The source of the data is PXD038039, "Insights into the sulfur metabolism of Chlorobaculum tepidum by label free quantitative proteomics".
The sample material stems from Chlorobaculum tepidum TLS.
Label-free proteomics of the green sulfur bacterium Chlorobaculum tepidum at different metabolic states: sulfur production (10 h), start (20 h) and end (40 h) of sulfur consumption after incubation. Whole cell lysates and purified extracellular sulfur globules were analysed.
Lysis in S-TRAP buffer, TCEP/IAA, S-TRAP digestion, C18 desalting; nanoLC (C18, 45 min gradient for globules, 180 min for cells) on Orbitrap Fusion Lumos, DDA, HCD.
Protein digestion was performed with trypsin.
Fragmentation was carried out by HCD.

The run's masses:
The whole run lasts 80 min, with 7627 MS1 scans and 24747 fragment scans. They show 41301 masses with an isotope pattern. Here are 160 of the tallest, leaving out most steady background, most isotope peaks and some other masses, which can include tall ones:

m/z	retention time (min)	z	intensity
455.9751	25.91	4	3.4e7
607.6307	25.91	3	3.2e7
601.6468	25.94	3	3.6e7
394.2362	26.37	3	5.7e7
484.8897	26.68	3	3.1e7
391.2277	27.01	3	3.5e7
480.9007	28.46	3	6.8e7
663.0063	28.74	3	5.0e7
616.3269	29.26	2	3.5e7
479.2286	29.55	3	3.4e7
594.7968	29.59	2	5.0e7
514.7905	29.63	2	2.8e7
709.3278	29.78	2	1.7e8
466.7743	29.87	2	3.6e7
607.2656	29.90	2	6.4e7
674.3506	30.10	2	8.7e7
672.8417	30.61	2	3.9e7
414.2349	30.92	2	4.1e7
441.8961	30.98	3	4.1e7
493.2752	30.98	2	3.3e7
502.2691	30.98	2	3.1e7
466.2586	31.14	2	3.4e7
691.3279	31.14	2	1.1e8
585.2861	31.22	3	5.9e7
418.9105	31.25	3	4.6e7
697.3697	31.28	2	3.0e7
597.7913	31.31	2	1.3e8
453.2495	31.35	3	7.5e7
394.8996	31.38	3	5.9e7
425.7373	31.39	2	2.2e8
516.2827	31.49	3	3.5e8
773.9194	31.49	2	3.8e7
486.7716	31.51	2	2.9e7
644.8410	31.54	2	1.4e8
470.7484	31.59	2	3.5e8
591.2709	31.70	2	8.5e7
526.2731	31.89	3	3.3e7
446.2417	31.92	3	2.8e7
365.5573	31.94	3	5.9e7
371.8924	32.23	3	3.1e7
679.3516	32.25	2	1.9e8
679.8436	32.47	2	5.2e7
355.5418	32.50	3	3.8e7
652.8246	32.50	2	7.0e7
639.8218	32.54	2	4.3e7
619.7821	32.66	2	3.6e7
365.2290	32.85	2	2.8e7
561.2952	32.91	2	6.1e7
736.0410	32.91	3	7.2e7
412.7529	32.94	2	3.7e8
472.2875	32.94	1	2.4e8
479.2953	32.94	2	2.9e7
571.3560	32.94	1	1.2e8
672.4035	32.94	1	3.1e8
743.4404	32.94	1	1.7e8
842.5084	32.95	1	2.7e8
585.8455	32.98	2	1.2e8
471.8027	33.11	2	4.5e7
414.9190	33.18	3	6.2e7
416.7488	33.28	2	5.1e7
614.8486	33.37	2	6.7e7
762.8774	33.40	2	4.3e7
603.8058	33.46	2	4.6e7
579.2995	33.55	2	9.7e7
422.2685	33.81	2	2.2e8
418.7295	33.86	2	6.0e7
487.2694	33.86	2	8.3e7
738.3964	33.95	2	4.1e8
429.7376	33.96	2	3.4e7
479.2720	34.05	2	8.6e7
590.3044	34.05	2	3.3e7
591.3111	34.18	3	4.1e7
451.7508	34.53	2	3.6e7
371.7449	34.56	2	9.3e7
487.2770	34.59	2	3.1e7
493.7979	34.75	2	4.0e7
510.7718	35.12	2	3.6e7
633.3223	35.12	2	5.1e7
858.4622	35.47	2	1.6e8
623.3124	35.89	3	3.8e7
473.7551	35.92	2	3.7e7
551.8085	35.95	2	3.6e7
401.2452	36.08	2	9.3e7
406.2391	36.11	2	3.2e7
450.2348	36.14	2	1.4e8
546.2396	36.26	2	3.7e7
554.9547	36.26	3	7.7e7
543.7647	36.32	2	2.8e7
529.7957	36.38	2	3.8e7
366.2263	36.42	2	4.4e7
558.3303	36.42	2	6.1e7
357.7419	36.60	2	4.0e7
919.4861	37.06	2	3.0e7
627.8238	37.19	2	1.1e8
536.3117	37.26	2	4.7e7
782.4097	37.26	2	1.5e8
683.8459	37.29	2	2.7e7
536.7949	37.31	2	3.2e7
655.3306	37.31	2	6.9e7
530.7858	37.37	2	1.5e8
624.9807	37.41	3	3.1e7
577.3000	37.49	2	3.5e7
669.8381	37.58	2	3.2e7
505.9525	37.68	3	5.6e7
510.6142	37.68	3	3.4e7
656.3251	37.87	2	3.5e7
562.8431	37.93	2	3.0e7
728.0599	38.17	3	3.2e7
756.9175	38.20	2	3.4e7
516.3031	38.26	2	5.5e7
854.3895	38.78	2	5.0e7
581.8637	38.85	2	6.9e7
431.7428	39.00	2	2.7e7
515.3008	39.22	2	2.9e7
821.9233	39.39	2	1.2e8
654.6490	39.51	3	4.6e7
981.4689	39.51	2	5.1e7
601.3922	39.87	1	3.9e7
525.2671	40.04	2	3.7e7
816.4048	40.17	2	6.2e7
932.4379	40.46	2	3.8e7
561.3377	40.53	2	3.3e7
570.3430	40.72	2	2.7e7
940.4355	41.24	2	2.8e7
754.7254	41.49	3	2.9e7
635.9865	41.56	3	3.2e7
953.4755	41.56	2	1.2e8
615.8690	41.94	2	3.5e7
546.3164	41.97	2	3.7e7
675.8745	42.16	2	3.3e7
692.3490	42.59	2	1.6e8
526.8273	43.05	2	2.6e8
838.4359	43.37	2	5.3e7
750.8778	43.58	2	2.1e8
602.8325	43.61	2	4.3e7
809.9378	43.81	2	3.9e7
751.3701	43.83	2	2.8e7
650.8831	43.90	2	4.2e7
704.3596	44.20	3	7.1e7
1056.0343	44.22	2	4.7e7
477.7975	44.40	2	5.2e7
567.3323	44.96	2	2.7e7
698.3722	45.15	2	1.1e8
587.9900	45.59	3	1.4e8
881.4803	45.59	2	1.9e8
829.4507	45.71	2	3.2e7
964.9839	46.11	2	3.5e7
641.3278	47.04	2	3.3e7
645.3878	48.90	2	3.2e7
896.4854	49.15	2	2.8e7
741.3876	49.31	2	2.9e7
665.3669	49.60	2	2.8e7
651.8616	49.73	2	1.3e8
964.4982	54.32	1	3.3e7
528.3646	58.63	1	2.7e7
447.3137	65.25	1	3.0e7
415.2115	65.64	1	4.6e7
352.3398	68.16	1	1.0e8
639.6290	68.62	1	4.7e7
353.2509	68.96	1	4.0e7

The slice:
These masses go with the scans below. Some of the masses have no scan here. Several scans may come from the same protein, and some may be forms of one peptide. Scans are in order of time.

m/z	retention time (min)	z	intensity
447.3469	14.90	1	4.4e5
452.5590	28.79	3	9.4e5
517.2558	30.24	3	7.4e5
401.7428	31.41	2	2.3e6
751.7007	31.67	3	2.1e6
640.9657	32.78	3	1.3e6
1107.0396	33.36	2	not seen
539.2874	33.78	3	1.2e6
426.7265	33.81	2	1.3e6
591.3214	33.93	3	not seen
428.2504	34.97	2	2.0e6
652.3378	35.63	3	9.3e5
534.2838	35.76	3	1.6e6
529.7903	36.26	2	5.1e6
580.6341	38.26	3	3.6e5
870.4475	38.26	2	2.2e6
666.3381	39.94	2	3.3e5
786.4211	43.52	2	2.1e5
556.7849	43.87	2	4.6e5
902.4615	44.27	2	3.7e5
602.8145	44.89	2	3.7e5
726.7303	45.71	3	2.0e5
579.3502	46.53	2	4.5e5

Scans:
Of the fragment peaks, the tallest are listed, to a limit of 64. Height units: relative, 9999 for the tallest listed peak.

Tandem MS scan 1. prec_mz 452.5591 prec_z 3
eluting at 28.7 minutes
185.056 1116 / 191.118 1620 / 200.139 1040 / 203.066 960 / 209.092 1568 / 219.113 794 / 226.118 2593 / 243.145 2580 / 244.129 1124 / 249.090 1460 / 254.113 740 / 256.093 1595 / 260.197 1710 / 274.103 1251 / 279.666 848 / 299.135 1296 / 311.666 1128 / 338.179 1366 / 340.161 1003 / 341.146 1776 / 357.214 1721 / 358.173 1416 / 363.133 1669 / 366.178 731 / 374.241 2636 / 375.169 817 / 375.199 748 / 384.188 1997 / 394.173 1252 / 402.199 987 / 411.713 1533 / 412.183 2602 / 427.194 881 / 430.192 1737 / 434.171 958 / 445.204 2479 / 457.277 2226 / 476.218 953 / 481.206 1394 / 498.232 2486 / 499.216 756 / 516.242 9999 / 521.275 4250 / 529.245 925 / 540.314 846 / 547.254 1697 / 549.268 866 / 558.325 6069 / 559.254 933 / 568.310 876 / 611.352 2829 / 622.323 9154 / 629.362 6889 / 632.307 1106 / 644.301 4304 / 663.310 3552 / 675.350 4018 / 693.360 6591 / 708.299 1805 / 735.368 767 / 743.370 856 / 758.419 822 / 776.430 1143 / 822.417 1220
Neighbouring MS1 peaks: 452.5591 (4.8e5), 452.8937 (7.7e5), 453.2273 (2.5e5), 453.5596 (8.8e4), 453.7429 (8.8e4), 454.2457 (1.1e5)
Plausible peptides:
  NKDSAFATM[+15.9949]NLK [very high, 99%]
Ion assignments:
DS-H2O internal: 185.06
AF-CO internal: 191.12
DS internal: 203.07
AF internal: 219.11
b2-NH3: 226.12
b2: 243.15
KD internal: 244.13
TM[+15.9949] internal: 249.09
DSA-H2O internal: 256.09
y2: 260.20
DSA internal: 274.10
y5-CH4SO²⁺: 279.67
y5²⁺: 311.67
y6-H2O²⁺: 338.18
b3-H2O: 340.16
b3-NH3: 341.15
y3-NH3: 357.21
b3: 358.17
TM[+15.9949]N internal: 363.13
y3: 374.24
M[+15.9949]NL internal: 375.17
KDSA internal: 402.20
y7-H2O²⁺: 411.71
b4-H2O: 427.19
ATM[+15.9949]N internal: 434.17
b4: 445.20
y4-CH4SO: 457.28
TM[+15.9949]NL internal: 476.22
b5-H2O: 498.23
b5-NH3: 499.22
b5: 516.24
y4: 521.28
y5-CH4SO: 558.33
y5: 622.32
y6-CH4SO: 629.36
b6: 663.31
y6-H2O: 675.35
y6: 693.36
y7-CH4SO: 776.43
y7-H2O: 822.42

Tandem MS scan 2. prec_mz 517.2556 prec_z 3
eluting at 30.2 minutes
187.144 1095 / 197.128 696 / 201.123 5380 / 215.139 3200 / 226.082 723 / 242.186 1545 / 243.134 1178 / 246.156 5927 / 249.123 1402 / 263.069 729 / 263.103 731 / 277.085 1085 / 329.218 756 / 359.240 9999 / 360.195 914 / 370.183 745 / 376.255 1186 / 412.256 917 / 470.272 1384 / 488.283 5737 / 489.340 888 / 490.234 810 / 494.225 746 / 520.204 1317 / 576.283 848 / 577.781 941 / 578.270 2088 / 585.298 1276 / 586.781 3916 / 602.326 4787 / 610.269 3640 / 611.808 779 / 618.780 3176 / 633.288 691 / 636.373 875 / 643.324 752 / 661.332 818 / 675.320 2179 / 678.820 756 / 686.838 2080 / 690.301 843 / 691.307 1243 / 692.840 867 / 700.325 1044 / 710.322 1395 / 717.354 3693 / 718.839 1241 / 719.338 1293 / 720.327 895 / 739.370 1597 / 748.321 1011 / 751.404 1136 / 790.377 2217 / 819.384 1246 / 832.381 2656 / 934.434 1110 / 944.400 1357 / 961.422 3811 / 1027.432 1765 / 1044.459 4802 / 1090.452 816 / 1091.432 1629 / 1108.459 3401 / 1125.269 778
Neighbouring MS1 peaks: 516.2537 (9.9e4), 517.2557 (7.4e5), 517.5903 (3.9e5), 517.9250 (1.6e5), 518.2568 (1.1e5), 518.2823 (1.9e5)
Plausible peptides:
  LSIKM[+15.9949]EDDNEIAR [very high, 99%]
Ion assignments:
b2: 201.12
EI-CO internal: 215.14
IK internal: 242.19
EI internal: 243.13
y2: 246.16
SIK internal: 329.22
y3: 359.24
y4-H2O: 470.27
y4: 488.28
KM[+15.9949]ED internal: 520.20
y5-NH3: 585.30
y10-CH4SO²⁺: 586.78
y5: 602.33
y10-NH3²⁺: 610.27
y10²⁺: 618.78
y11-CH4SO²⁺: 643.32
y11²⁺: 675.32
y12-CH4SO²⁺: 686.84
y6-NH3: 700.33
y12-NH3²⁺: 710.32
y6: 717.35
y12²⁺: 718.84
y12²⁺ 13C: 719.34
y7: 832.38
y8-NH3: 944.40
y8: 961.42
b9-H2O: 1044.46
y9-H2O: 1090.45
y9-NH3: 1091.43
y9: 1108.46
Apparently also in the isolation window: M[+15.9949]ETDGTFDM[+15.9949]ITKK (3+, m/z 516.90): b2 277.09, y3 376.26, y4 489.34, y5 636.37, y6 751.40

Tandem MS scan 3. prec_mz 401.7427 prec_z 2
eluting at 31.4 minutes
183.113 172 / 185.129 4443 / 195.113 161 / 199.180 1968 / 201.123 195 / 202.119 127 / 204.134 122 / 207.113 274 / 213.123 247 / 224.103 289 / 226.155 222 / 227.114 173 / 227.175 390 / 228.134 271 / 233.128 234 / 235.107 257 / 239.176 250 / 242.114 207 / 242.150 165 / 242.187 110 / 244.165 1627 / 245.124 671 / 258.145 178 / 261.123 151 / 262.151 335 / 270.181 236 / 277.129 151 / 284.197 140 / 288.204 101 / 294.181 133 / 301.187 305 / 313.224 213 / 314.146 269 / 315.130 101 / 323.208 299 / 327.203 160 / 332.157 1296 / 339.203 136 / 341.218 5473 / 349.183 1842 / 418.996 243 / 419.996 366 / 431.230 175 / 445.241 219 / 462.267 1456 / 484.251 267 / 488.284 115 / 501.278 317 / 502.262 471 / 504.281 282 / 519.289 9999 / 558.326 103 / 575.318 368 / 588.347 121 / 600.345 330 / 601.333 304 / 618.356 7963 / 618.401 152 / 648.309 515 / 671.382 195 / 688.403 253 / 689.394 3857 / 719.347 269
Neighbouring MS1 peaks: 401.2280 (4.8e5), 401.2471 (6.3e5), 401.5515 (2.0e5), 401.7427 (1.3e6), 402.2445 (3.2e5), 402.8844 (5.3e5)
Plausible peptides:
  LAVGISSR [very high, 99%]
Ion assignments:
IS-H2O internal: 183.11
b2: 185.13
IS internal: 201.12
AVG internal: 228.13
y2-NH3: 245.12
GIS internal: 258.15
y2: 262.15
VGI internal: 270.18
b3: 284.20
a4: 313.22
b4-H2O: 323.21
y3-NH3: 332.16
b4: 341.22
y3: 349.18
y4-NH3: 445.24
y4: 462.27
y5-H2O: 501.28
y5-NH3: 502.26
y5: 519.29
y6-H2O: 600.35
y6-NH3: 601.33
y6: 618.36
y7-H2O: 671.38
y7: 689.39
Apparently also in the isolation window: IIAYPPK (2+, m/z 401.25): b2 227.18, y2 244.17, y4 504.28, b5 558.33, y5 575.32, y6 688.40

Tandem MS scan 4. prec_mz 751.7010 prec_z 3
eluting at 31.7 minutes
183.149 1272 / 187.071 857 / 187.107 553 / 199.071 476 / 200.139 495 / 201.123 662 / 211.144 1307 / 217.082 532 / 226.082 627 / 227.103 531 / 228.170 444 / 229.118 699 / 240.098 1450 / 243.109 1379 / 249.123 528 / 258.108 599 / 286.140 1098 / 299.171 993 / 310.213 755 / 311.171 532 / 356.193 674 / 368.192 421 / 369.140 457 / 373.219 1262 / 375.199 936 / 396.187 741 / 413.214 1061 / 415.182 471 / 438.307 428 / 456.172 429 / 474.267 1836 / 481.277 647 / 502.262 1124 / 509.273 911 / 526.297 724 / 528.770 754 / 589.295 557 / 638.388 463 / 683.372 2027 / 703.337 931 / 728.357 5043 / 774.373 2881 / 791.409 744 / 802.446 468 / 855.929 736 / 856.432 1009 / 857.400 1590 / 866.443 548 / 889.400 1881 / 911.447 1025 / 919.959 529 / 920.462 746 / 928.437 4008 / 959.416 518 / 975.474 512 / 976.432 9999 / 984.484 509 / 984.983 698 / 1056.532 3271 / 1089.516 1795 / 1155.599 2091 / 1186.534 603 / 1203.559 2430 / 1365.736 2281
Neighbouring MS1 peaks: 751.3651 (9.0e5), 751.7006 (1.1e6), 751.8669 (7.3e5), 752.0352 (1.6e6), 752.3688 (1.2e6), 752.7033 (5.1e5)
Plausible peptides:
  ADVEQESEPIVKAEPEEPTR [very high, 99%]
Ion assignments:
b2: 187.07
b3: 286.14
PIV internal: 310.21
y3-NH3: 356.19
y3: 373.22
b4: 415.18
PIVK internal: 438.31
y4: 502.26
y9²⁺: 528.77
PIVKAE internal: 638.39
y12²⁺: 683.37
y6: 728.36
y14²⁺: 791.41
y15²⁺: 855.93
y15²⁺ 13C: 856.43
y7: 857.40
y16-NH3²⁺: 911.45
y16²⁺: 919.96
y16²⁺ 13C: 920.46
y8: 928.44
y17-H2O²⁺: 975.47
y17²⁺: 984.48
y17²⁺ 13C: 984.98
y9: 1056.53
y10: 1155.60
y12: 1365.74
Apparently also in the isolation window: GLQNISDANDVAER (2+, m/z 751.37): b3 299.17, y3 375.20, b4 413.21, y4 474.27, b5 526.30, y5 589.30, y6 703.34, y7 774.37, y8 889.40, y9 976.43, y10 1089.52, y11 1203.56

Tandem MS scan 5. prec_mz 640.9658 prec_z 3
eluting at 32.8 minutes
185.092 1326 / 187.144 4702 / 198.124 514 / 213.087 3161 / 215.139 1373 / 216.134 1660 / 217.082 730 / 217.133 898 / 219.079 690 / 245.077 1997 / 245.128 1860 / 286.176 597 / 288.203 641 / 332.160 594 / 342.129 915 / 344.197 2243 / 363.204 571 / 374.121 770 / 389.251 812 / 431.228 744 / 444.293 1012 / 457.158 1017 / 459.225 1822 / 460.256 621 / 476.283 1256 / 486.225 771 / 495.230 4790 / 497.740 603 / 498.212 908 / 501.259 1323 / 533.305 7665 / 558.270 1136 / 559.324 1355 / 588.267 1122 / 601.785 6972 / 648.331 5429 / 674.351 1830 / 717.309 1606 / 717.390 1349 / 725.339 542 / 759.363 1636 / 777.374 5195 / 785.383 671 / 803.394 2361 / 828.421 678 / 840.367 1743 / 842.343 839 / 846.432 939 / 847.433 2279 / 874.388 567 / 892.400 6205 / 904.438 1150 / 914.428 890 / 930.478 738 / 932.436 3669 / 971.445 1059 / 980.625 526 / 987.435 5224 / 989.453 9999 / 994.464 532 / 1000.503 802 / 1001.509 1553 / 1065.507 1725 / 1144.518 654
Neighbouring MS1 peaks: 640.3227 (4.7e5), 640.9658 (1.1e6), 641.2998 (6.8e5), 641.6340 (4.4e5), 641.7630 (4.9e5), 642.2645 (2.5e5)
Plausible peptides:
  KSPFVDEEPDEDGSTIR [very high, 99%]
Ion assignments:
SP internal: 185.09
b2-H2O: 198.12
PD internal: 213.09
b2: 216.13
DE-CO internal: 217.08
PF-CO internal: 217.13
DE internal: 245.08
PF internal: 245.13
y2: 288.20
SPF internal: 332.16
EPD internal: 342.13
PFV internal: 344.20
DEE internal: 374.12
y3: 389.25
SPFV internal: 431.23
PDED internal: 457.16
PFVD internal: 459.23
b4: 460.26
y4: 476.28
y9-H2O²⁺: 486.23
y9²⁺: 495.23
y5: 533.31
b5: 559.32
PFVDE internal: 588.27
y6: 648.33
b6: 674.35
PFVDEE internal: 717.31
y7-H2O: 759.36
y7: 777.37
b7-H2O: 785.38
b7: 803.39
y8-H2O: 874.39
y8: 892.40
a8: 904.44
b8-H2O: 914.43
b8: 932.44
y9-H2O: 971.45
y9: 989.45
b10: 1144.52
Apparently also in the isolation window: TIAM[+15.9949]EGTDGLVR (2+, m/z 639.82): b2 215.14, b3 286.18, y4 444.29, y7 717.39, y8 846.43

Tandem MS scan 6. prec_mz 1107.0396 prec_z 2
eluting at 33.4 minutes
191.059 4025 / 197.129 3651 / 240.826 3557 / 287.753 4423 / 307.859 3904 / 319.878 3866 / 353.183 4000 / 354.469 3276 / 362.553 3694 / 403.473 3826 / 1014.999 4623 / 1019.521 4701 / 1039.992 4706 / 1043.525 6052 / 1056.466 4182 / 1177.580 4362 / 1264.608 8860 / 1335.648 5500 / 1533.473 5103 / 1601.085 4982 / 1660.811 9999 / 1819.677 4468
Plausible peptides:
  EAPSPAPVEASSAVSTENGSGIR [low, 60%]
Ion assignments:
APSP internal: 353.18
y12: 1177.58
y13: 1264.61
y14: 1335.65
y17: 1660.81

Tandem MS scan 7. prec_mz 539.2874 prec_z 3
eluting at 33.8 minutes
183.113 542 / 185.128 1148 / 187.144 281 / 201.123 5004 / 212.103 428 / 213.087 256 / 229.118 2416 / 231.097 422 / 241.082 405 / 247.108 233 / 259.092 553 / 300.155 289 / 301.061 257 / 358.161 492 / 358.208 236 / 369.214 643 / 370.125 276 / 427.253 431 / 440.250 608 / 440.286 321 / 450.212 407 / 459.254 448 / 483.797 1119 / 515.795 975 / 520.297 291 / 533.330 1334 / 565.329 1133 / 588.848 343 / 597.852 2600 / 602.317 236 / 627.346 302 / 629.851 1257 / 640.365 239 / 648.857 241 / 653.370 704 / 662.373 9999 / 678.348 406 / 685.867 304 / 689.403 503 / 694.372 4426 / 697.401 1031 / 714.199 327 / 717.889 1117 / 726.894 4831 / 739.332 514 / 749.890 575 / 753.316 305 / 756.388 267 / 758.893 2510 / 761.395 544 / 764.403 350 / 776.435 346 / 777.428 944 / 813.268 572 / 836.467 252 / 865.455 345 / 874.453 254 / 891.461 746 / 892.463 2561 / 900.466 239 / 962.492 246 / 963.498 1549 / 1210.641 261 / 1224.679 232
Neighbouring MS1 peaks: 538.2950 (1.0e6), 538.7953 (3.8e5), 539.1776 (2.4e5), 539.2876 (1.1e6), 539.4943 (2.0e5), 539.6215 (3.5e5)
Plausible peptides:
  VEEEVIRPTLAGM[+15.9949]R [very high, 99%]
Ion assignments:
a2: 201.12
b2: 229.12
b3: 358.16
y8-CH4SO²⁺: 427.25
PTLAG internal: 440.25
y4: 450.21
y8²⁺: 459.25
y9-CH4SO²⁺: 483.80
y9²⁺: 515.80
y10-CH4SO²⁺: 533.33
y10²⁺: 565.33
y11-CH4SO²⁺: 597.85
y11²⁺: 629.85
y12-CH4SO²⁺: 662.37
y12²⁺: 694.37
y7-CH4SO: 697.40
y13-CH4SO²⁺: 726.89
y13-H2O²⁺: 749.89
y13²⁺: 758.89
y7: 761.40
y8-NH3: 900.47

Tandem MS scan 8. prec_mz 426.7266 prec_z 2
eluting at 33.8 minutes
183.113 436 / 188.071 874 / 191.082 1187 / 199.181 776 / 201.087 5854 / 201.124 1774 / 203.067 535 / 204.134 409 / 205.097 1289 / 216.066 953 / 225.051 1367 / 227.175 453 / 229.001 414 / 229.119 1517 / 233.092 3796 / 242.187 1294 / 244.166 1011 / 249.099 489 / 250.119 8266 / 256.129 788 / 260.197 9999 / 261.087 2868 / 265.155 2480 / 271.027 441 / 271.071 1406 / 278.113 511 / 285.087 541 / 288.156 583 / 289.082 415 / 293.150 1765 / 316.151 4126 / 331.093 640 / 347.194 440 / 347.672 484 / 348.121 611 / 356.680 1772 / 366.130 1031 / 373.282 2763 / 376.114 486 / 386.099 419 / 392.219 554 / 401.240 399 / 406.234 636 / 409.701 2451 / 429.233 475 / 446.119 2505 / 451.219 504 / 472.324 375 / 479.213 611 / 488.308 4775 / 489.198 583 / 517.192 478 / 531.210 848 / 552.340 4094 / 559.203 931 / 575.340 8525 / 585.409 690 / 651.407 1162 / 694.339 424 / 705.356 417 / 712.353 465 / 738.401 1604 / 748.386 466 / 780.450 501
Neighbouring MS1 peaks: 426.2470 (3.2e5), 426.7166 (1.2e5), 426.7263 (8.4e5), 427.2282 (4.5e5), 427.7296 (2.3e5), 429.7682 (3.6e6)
Plausible peptides:
  NYSDILK [very high, 99%]
Ion assignments:
y2-H2O: 242.19
a2: 250.12
y2: 260.20
b2-NH3: 261.09
b2: 278.11
SDI internal: 316.15
b3-NH3: 348.12
YSD internal: 366.13
y3: 373.28
SDIL internal: 429.23
YSDI internal: 479.21
y4: 488.31
y5: 575.34
y6: 738.40

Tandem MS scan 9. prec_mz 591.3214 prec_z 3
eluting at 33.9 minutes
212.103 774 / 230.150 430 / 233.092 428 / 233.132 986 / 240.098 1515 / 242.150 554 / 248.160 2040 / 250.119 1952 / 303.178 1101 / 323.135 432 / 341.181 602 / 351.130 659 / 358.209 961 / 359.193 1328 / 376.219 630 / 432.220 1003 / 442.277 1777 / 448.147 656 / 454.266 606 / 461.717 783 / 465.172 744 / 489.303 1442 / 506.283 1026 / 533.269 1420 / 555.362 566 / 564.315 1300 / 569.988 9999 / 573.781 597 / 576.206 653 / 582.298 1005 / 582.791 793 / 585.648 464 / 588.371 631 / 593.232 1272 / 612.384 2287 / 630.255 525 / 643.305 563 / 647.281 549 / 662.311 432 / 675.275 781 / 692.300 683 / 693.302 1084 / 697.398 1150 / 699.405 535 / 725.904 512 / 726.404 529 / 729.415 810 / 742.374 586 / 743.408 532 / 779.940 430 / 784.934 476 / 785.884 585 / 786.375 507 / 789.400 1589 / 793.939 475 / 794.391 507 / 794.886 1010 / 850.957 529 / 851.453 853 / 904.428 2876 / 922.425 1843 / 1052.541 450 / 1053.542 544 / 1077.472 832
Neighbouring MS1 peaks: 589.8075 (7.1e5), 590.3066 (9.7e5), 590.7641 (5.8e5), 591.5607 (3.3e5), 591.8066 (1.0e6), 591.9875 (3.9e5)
Plausible peptides:
  RVEEEVIRPTLAGM[+15.9949]R [high, 90%]
Ion assignments:
b8²⁺: 506.28
precursor-CH4SO³⁺: 569.99
precursor-NH3³⁺: 585.65
b5: 643.31
b12²⁺: 697.40
b13²⁺: 725.90
b13²⁺ 13C: 726.40
b6: 742.37

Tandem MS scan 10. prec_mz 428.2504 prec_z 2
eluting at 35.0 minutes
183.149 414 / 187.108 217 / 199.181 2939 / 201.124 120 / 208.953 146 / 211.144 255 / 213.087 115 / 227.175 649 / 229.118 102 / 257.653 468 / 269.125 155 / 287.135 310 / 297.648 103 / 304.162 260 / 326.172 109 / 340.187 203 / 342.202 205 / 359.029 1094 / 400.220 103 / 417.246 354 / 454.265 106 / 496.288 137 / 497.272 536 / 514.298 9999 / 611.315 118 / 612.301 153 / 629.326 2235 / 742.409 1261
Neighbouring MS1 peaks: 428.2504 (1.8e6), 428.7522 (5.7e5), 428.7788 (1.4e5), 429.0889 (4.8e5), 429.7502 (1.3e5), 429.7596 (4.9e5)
Plausible peptides:
  ILDPIER [very high, 99%]
Ion assignments:
PI-CO internal: 183.15
a2: 199.18
LD-CO internal: 201.12
PI internal: 211.14
DP internal: 213.09
b2: 227.18
LD internal: 229.12
y4²⁺: 257.65
y2-NH3: 287.14
y2: 304.16
LDP internal: 326.17
PIE internal: 340.19
b3: 342.20
y3-NH3: 400.22
y3: 417.25
y4-H2O: 496.29
y4-NH3: 497.27
y4: 514.30
y5-H2O: 611.32
y5-NH3: 612.30
y5: 629.33
y6: 742.41

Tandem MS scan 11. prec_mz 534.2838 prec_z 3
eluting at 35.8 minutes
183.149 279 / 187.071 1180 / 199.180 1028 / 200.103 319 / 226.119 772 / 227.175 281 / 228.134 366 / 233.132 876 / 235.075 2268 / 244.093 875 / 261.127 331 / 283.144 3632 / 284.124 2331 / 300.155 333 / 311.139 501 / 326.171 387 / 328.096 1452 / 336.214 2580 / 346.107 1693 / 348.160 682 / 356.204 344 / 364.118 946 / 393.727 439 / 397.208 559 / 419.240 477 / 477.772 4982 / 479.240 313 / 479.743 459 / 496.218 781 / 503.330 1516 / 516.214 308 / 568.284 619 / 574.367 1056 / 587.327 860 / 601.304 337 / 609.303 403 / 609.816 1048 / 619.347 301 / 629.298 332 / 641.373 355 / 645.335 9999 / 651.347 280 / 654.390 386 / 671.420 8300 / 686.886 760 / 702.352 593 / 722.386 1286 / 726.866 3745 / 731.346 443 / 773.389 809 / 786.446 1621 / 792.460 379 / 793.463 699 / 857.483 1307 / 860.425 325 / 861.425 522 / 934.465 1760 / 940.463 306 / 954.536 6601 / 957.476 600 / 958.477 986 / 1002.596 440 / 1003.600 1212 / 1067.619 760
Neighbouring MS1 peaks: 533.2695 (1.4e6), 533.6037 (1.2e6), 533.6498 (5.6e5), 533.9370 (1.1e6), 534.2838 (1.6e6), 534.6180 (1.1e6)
Plausible peptides:
  GLESM[+15.9949]LPADPASLKR [very high, 99%]
Ion assignments:
PAD internal: 284.12
b3: 300.16
y6²⁺: 336.21
ESM[+15.9949]-H2O internal: 346.11
SM[+15.9949]L internal: 348.16
ESM[+15.9949] internal: 364.12
y7²⁺: 393.73
LPAD internal: 397.21
y9²⁺: 477.77
y4: 503.33
b5-H2O: 516.21
y5: 574.37
y12-CH4SO²⁺: 619.35
b6-H2O: 629.30
y12²⁺: 651.35
y6-NH3: 654.39
y6: 671.42
y7: 786.45
y8: 857.48
y9: 954.54
y10: 1067.62

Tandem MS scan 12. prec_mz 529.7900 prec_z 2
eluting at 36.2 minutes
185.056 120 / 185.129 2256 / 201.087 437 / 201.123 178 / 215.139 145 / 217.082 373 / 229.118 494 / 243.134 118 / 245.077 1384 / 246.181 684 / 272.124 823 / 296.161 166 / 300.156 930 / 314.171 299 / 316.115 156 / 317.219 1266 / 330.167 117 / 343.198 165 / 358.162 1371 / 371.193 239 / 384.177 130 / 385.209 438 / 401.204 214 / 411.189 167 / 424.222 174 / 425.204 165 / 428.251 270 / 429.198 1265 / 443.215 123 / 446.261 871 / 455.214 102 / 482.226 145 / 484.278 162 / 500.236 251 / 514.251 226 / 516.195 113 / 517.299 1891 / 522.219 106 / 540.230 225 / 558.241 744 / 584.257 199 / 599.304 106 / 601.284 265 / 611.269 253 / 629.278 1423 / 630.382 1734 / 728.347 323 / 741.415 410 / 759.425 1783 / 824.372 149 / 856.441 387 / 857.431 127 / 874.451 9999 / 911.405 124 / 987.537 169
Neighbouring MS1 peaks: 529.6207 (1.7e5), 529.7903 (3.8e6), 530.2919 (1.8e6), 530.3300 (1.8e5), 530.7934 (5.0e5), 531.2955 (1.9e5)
Plausible peptides:
  AIDELAEAVK [very high, 99%]
Ion assignments:
b2: 185.13
AE internal: 201.09
ID-CO internal: 201.12
EL-CO internal: 215.14
DE-CO internal: 217.08
ID internal: 229.12
EL internal: 243.13
DE internal: 245.08
y2: 246.18
AEA internal: 272.12
ELA-H2O internal: 296.16
b3: 300.16
ELA internal: 314.17
y3: 317.22
IDE internal: 358.16
AEAV internal: 371.19
LAEA internal: 385.21
a4: 401.20
b4-H2O: 411.19
y4-H2O: 428.25
b4: 429.20
ELAE internal: 443.22
y4: 446.26
y5: 517.30
y6: 630.38
y7-H2O: 741.42
y7: 759.43
y8-H2O: 856.44
y8-NH3: 857.43
y8: 874.45
y9: 987.54

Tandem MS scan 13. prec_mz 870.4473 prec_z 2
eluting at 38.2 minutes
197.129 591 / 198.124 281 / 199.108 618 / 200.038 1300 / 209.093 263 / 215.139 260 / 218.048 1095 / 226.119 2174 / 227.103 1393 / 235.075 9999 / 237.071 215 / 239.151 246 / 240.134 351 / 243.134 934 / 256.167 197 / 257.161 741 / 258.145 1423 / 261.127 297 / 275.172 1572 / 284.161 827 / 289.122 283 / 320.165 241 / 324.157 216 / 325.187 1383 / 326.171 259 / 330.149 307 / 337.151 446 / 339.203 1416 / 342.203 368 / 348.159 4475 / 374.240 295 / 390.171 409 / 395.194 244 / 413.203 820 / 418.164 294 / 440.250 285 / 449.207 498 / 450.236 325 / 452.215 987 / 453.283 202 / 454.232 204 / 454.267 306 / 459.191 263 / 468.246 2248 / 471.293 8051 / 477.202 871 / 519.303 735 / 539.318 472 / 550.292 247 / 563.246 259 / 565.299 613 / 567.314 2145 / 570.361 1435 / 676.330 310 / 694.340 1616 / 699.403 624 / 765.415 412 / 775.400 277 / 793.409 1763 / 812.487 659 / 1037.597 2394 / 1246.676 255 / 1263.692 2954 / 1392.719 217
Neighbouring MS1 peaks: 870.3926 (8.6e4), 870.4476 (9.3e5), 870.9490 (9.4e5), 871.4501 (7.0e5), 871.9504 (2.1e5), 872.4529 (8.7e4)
Plausible peptides:
  SM[+15.9949]LEPEPQLEVPVQK [very high, 99%]
Ion assignments:
VP internal: 197.13
PQ-CO internal: 198.12
EP-CO internal: 199.11
EP-H2O internal: 209.09
LE-CO internal: 215.14
PQ internal: 226.12
EP internal: 227.10
b2: 235.08
LE internal: 243.13
y2-H2O: 257.16
y2-NH3: 258.15
M[+15.9949]L internal: 261.13
y2: 275.17
b3-CH4SO: 284.16
a3: 320.17
PEP internal: 324.16
PVQ internal: 325.19
EVP internal: 326.17
b3-H2O: 330.15
PQL internal: 339.20
LEV internal: 342.20
b3: 348.16
y3: 374.24
M[+15.9949]LE internal: 390.17
b4-CH4SO: 413.20
a4: 449.21
PEPQ internal: 452.22
y4-H2O: 453.28
y4-NH3: 454.27
b4-H2O: 459.19
EPQL internal: 468.25
y4: 471.29
b4: 477.20
y9²⁺: 519.30
PEPQL internal: 565.30
PQLEV internal: 567.31
y5: 570.36
PEPQLE internal: 694.34
y6: 699.40
y7: 812.49
y9: 1037.60
y11-NH3: 1246.68
y11: 1263.69

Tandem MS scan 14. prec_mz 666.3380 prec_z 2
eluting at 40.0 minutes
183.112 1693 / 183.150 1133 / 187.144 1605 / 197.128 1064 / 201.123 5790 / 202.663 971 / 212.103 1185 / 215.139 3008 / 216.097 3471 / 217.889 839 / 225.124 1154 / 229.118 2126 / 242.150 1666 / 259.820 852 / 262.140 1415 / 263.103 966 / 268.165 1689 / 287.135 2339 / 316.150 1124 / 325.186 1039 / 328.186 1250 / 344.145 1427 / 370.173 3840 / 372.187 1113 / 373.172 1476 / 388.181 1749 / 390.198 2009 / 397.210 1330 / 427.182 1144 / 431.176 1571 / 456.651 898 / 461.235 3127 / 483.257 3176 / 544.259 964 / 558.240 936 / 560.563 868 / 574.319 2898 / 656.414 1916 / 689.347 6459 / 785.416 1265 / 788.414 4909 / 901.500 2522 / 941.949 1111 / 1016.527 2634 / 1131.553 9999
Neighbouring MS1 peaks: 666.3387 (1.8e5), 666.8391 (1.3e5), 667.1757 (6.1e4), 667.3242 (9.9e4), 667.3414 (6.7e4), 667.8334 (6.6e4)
Plausible peptides:
  TVDDLVDLAQDK [very high, 99%]
Ion assignments:
b2-H2O: 183.11
b2: 201.12
DL internal: 229.12
y2: 262.14
b3: 316.15
DLV internal: 328.19
DDL internal: 344.15
y3-H2O: 372.19
y3-NH3: 373.17
y3: 390.20
b4: 431.18
y4: 461.24
b5: 544.26
y5: 574.32
y6: 689.35
y7: 788.41
y8: 901.50
y9: 1016.53
y10: 1131.55

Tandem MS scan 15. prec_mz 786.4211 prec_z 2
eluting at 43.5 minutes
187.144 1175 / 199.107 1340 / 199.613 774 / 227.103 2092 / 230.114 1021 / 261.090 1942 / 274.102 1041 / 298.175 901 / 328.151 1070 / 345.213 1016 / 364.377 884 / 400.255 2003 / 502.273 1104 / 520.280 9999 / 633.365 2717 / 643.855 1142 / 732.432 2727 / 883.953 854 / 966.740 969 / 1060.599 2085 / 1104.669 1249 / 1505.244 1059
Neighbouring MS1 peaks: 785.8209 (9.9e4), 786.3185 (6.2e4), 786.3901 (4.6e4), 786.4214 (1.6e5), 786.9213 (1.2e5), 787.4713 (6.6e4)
Plausible peptides:
  LGDPETQVVLPM[+31.9898]LK [low, 40%]
Ion assignments:
PE-CO internal: 199.11
PE internal: 227.10
TQ internal: 230.11
PM[+31.9898] internal: 261.09
PET internal: 328.15
y4-H2O: 502.27
y4: 520.28
y5: 633.37
y11²⁺: 643.86
y6: 732.43
y9: 1060.60

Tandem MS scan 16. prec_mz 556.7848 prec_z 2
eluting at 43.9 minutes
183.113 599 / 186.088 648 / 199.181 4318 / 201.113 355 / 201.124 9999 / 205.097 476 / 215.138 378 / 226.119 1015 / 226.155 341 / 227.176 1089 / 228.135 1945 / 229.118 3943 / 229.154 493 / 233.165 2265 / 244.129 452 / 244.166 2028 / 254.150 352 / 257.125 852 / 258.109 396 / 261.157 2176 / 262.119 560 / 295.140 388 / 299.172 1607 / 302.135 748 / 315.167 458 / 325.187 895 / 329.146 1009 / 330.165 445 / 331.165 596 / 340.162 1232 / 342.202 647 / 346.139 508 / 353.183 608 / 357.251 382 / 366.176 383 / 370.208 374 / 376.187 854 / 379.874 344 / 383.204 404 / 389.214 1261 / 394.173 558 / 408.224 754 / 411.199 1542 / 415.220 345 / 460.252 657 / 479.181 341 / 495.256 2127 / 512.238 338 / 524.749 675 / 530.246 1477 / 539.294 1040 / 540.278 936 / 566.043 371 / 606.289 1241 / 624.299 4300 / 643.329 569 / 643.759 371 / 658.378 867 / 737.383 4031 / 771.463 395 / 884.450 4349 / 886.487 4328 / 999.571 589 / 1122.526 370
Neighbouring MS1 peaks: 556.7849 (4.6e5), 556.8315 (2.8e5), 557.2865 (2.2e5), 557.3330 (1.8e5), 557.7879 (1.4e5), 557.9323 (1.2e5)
Plausible peptides:
  DLFIESFNK [very high, 99%]
Ion assignments:
a2: 201.12
b2: 229.12
y2-NH3: 244.13
y2: 261.16
FN internal: 262.12
IES internal: 330.17
b3: 376.19
y3: 408.22
y4: 495.26
y5-H2O: 606.29
y5: 624.30
y6: 737.38
y7: 884.45

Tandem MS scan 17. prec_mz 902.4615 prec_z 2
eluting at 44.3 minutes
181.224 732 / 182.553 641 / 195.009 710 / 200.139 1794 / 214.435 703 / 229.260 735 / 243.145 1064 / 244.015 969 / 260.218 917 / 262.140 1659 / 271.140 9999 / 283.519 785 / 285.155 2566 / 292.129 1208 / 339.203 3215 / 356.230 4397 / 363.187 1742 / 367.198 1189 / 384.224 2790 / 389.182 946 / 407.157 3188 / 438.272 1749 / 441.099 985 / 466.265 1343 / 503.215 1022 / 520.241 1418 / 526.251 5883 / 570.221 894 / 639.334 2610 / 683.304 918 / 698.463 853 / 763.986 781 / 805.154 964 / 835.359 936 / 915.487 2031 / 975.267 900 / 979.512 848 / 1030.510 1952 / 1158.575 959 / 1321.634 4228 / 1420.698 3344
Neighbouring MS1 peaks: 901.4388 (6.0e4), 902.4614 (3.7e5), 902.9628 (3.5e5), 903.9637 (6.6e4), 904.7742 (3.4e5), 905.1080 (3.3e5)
Plausible peptides:
  VGNIVYQDYLIYTDK [very high, 99%]
Ion assignments:
a3: 243.15
y2: 262.14
b3: 271.14
GNI internal: 285.16
YQ internal: 292.13
a4: 356.23
y3: 363.19
b4-NH3: 367.20
b4: 384.22
YQD internal: 407.16
b5-NH3: 466.27
QDYL internal: 520.24
y4: 526.25
YQDY internal: 570.22
y5: 639.33
y7: 915.49
y8: 1030.51
y9: 1158.58
y10: 1321.63
y11: 1420.70

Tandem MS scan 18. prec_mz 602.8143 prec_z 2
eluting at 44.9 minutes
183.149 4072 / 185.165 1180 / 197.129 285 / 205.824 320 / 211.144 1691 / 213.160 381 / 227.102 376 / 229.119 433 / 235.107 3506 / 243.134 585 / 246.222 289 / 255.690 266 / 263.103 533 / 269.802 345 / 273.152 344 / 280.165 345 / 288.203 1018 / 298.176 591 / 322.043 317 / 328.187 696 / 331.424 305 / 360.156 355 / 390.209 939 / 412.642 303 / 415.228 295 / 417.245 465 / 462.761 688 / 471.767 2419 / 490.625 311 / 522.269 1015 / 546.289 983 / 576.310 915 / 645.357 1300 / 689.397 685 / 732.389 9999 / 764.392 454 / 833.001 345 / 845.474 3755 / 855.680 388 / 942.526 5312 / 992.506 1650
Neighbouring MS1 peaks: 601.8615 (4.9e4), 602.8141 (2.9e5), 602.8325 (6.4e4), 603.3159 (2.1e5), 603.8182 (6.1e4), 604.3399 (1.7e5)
Plausible peptides:
  DFPLSVEELR [very high, 99%]
Ion assignments:
PL-CO internal: 183.15
PL internal: 211.14
VE internal: 229.12
a2: 235.11
EL internal: 243.13
b2: 263.10
PLS-H2O internal: 280.17
y2: 288.20
PLS internal: 298.18
b3: 360.16
y3: 417.25
y8-H2O²⁺: 462.76
y8²⁺: 471.77
y4: 546.29
y5: 645.36
y6: 732.39
y7: 845.47
y8: 942.53
Apparently also in the isolation window: VIDLLEPYSR (2+, m/z 602.83): b2 213.16, b3 328.19, y4 522.27, y6 764.39, y8 992.51

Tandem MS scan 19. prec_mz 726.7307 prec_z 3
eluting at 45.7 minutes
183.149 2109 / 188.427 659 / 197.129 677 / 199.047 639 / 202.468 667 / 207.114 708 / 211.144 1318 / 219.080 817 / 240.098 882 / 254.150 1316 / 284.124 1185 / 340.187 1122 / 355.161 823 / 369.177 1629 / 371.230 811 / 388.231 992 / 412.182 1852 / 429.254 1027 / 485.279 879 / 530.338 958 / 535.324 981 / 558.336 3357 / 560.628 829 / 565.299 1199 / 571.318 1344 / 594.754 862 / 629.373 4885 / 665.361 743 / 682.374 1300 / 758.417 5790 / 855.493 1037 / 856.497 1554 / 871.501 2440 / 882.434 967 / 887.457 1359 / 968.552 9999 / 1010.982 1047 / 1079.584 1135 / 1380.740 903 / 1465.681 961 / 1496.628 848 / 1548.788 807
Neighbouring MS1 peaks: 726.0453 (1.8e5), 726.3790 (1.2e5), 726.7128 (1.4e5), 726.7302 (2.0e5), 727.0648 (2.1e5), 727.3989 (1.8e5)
Plausible peptides:
  ESIGLTVVGPEQPLEAGIVNR [high, 90%]
Ion assignments:
PL-CO internal: 183.15
PL internal: 211.14
VGP internal: 254.15
GPE internal: 284.12
PLE internal: 340.19
PEQ internal: 355.16
b4-H2O: 369.18
SIGL internal: 371.23
y3: 388.23
GPEQ internal: 412.18
y5: 558.34
PEQPL internal: 565.30
y6: 629.37
b7-H2O: 682.37
y7: 758.42
y8: 871.50
y9: 968.55
y10-NH3: 1079.58

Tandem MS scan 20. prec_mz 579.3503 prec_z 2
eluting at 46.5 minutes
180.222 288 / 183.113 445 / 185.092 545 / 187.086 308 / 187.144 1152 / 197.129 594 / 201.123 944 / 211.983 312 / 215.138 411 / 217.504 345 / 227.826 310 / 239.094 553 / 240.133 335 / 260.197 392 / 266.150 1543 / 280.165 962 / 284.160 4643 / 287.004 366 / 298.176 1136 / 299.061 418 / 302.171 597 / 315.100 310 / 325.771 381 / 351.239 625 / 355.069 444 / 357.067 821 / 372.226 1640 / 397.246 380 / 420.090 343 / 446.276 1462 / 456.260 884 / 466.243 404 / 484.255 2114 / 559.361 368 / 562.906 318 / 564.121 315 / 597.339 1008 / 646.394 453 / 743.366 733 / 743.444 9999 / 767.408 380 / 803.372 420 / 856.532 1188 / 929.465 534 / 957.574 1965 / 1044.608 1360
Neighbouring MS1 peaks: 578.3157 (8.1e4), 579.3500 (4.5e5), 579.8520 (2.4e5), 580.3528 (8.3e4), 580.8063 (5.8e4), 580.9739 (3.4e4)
Plausible peptides:
  LSTLPSIWIK [very high, 99%]
Ion assignments:
b2-H2O: 183.11
PS internal: 185.09
TL-CO internal: 187.14
TL-H2O internal: 197.13
b2: 201.12
TL internal: 215.14
y2: 260.20
LPS-H2O internal: 280.17
b3-H2O: 284.16
LPS internal: 298.18
b3: 302.17
y6²⁺: 372.23
b4-H2O: 397.25
y3: 446.28
PSIW internal: 484.26
y4: 559.36
PSIWI internal: 597.34
y5: 646.39
y6: 743.44
y7: 856.53
y8: 957.57
y9: 1044.61

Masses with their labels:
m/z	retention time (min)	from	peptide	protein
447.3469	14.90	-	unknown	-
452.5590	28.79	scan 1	NKDSAFATM[+15.9949]NLK	Uncharacterized protein (Q8KB51)
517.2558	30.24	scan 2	LSIKM[+15.9949]EDDNEIAR	Uncharacterized protein (Q8KB51)
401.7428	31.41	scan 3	LAVGISSR	Phytoene desaturase (Q8KCM8)
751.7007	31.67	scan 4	ADVEQESEPIVKAEPEEPTR	Uncharacterized protein (Q8KB51)
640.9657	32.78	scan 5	KSPFVDEEPDEDGSTIR	Uncharacterized protein (Q8KB51)
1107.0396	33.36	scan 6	EAPSPAPVEASSAVSTENGSGIR (uncertain)	Uncharacterized protein (Q8KB51), if the peptide is right
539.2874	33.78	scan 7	VEEEVIRPTLAGM[+15.9949]R	purD
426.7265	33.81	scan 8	NYSDILK	Phytoene desaturase (Q8KCM8)
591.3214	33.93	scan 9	RVEEEVIRPTLAGM[+15.9949]R	purD
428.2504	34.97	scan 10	ILDPIER	Uncharacterized protein (Q8KA88)
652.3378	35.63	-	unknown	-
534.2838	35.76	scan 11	GLESM[+15.9949]LPADPASLKR	Uncharacterized protein (Q8KB51)
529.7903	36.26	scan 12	AIDELAEAVK	Uncharacterized protein (Q8KDL2)
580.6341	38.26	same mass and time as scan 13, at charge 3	SM[+15.9949]LEPEPQLEVPVQK	Uncharacterized protein (Q8KB51)
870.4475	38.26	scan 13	SM[+15.9949]LEPEPQLEVPVQK	Uncharacterized protein (Q8KB51)
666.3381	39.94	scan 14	TVDDLVDLAQDK	Phytoene desaturase (Q8KCM8)
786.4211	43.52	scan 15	LGDPETQVVLPM[+31.9898]LK (only a guess)	purD, if the peptide is right
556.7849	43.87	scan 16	DLFIESFNK	CRISPR-associated protein, CT1974 family (Q8KB24)
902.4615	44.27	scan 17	VGNIVYQDYLIYTDK	Uncharacterized protein (Q8KB51)
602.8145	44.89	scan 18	DFPLSVEELR	THUMP-like domain-containing protein (Q8KG68)
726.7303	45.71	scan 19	ESIGLTVVGPEQPLEAGIVNR	purD
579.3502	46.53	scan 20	LSTLPSIWIK	Phytoene desaturase (Q8KCM8)

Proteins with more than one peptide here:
- Scans 1, 2, 4, 5, 11, 13 and 17: 7 peptides of Uncharacterized protein (CT1940, Q8KB51). These scans cover residues 48-62, 90-101, 232-246, 355-371, 427-439, 537-556 and 580-594 of its 680 residues. Scan 6 may belong here too.
- Scans 3, 8, 14 and 20: 4 peptides of Phytoene desaturase (CT1386, Q8KCM8). These scans cover residues 62-73, 260-274 and 296-305 of its 310 residues.
- Scans 7, 9 and 19: 3 peptides of Phosphoribosylamine--glycine ligase (purD, Q8KBV8). These scans cover residues 64-84 and 248-262 of its 425 residues. Scan 15 may belong here too.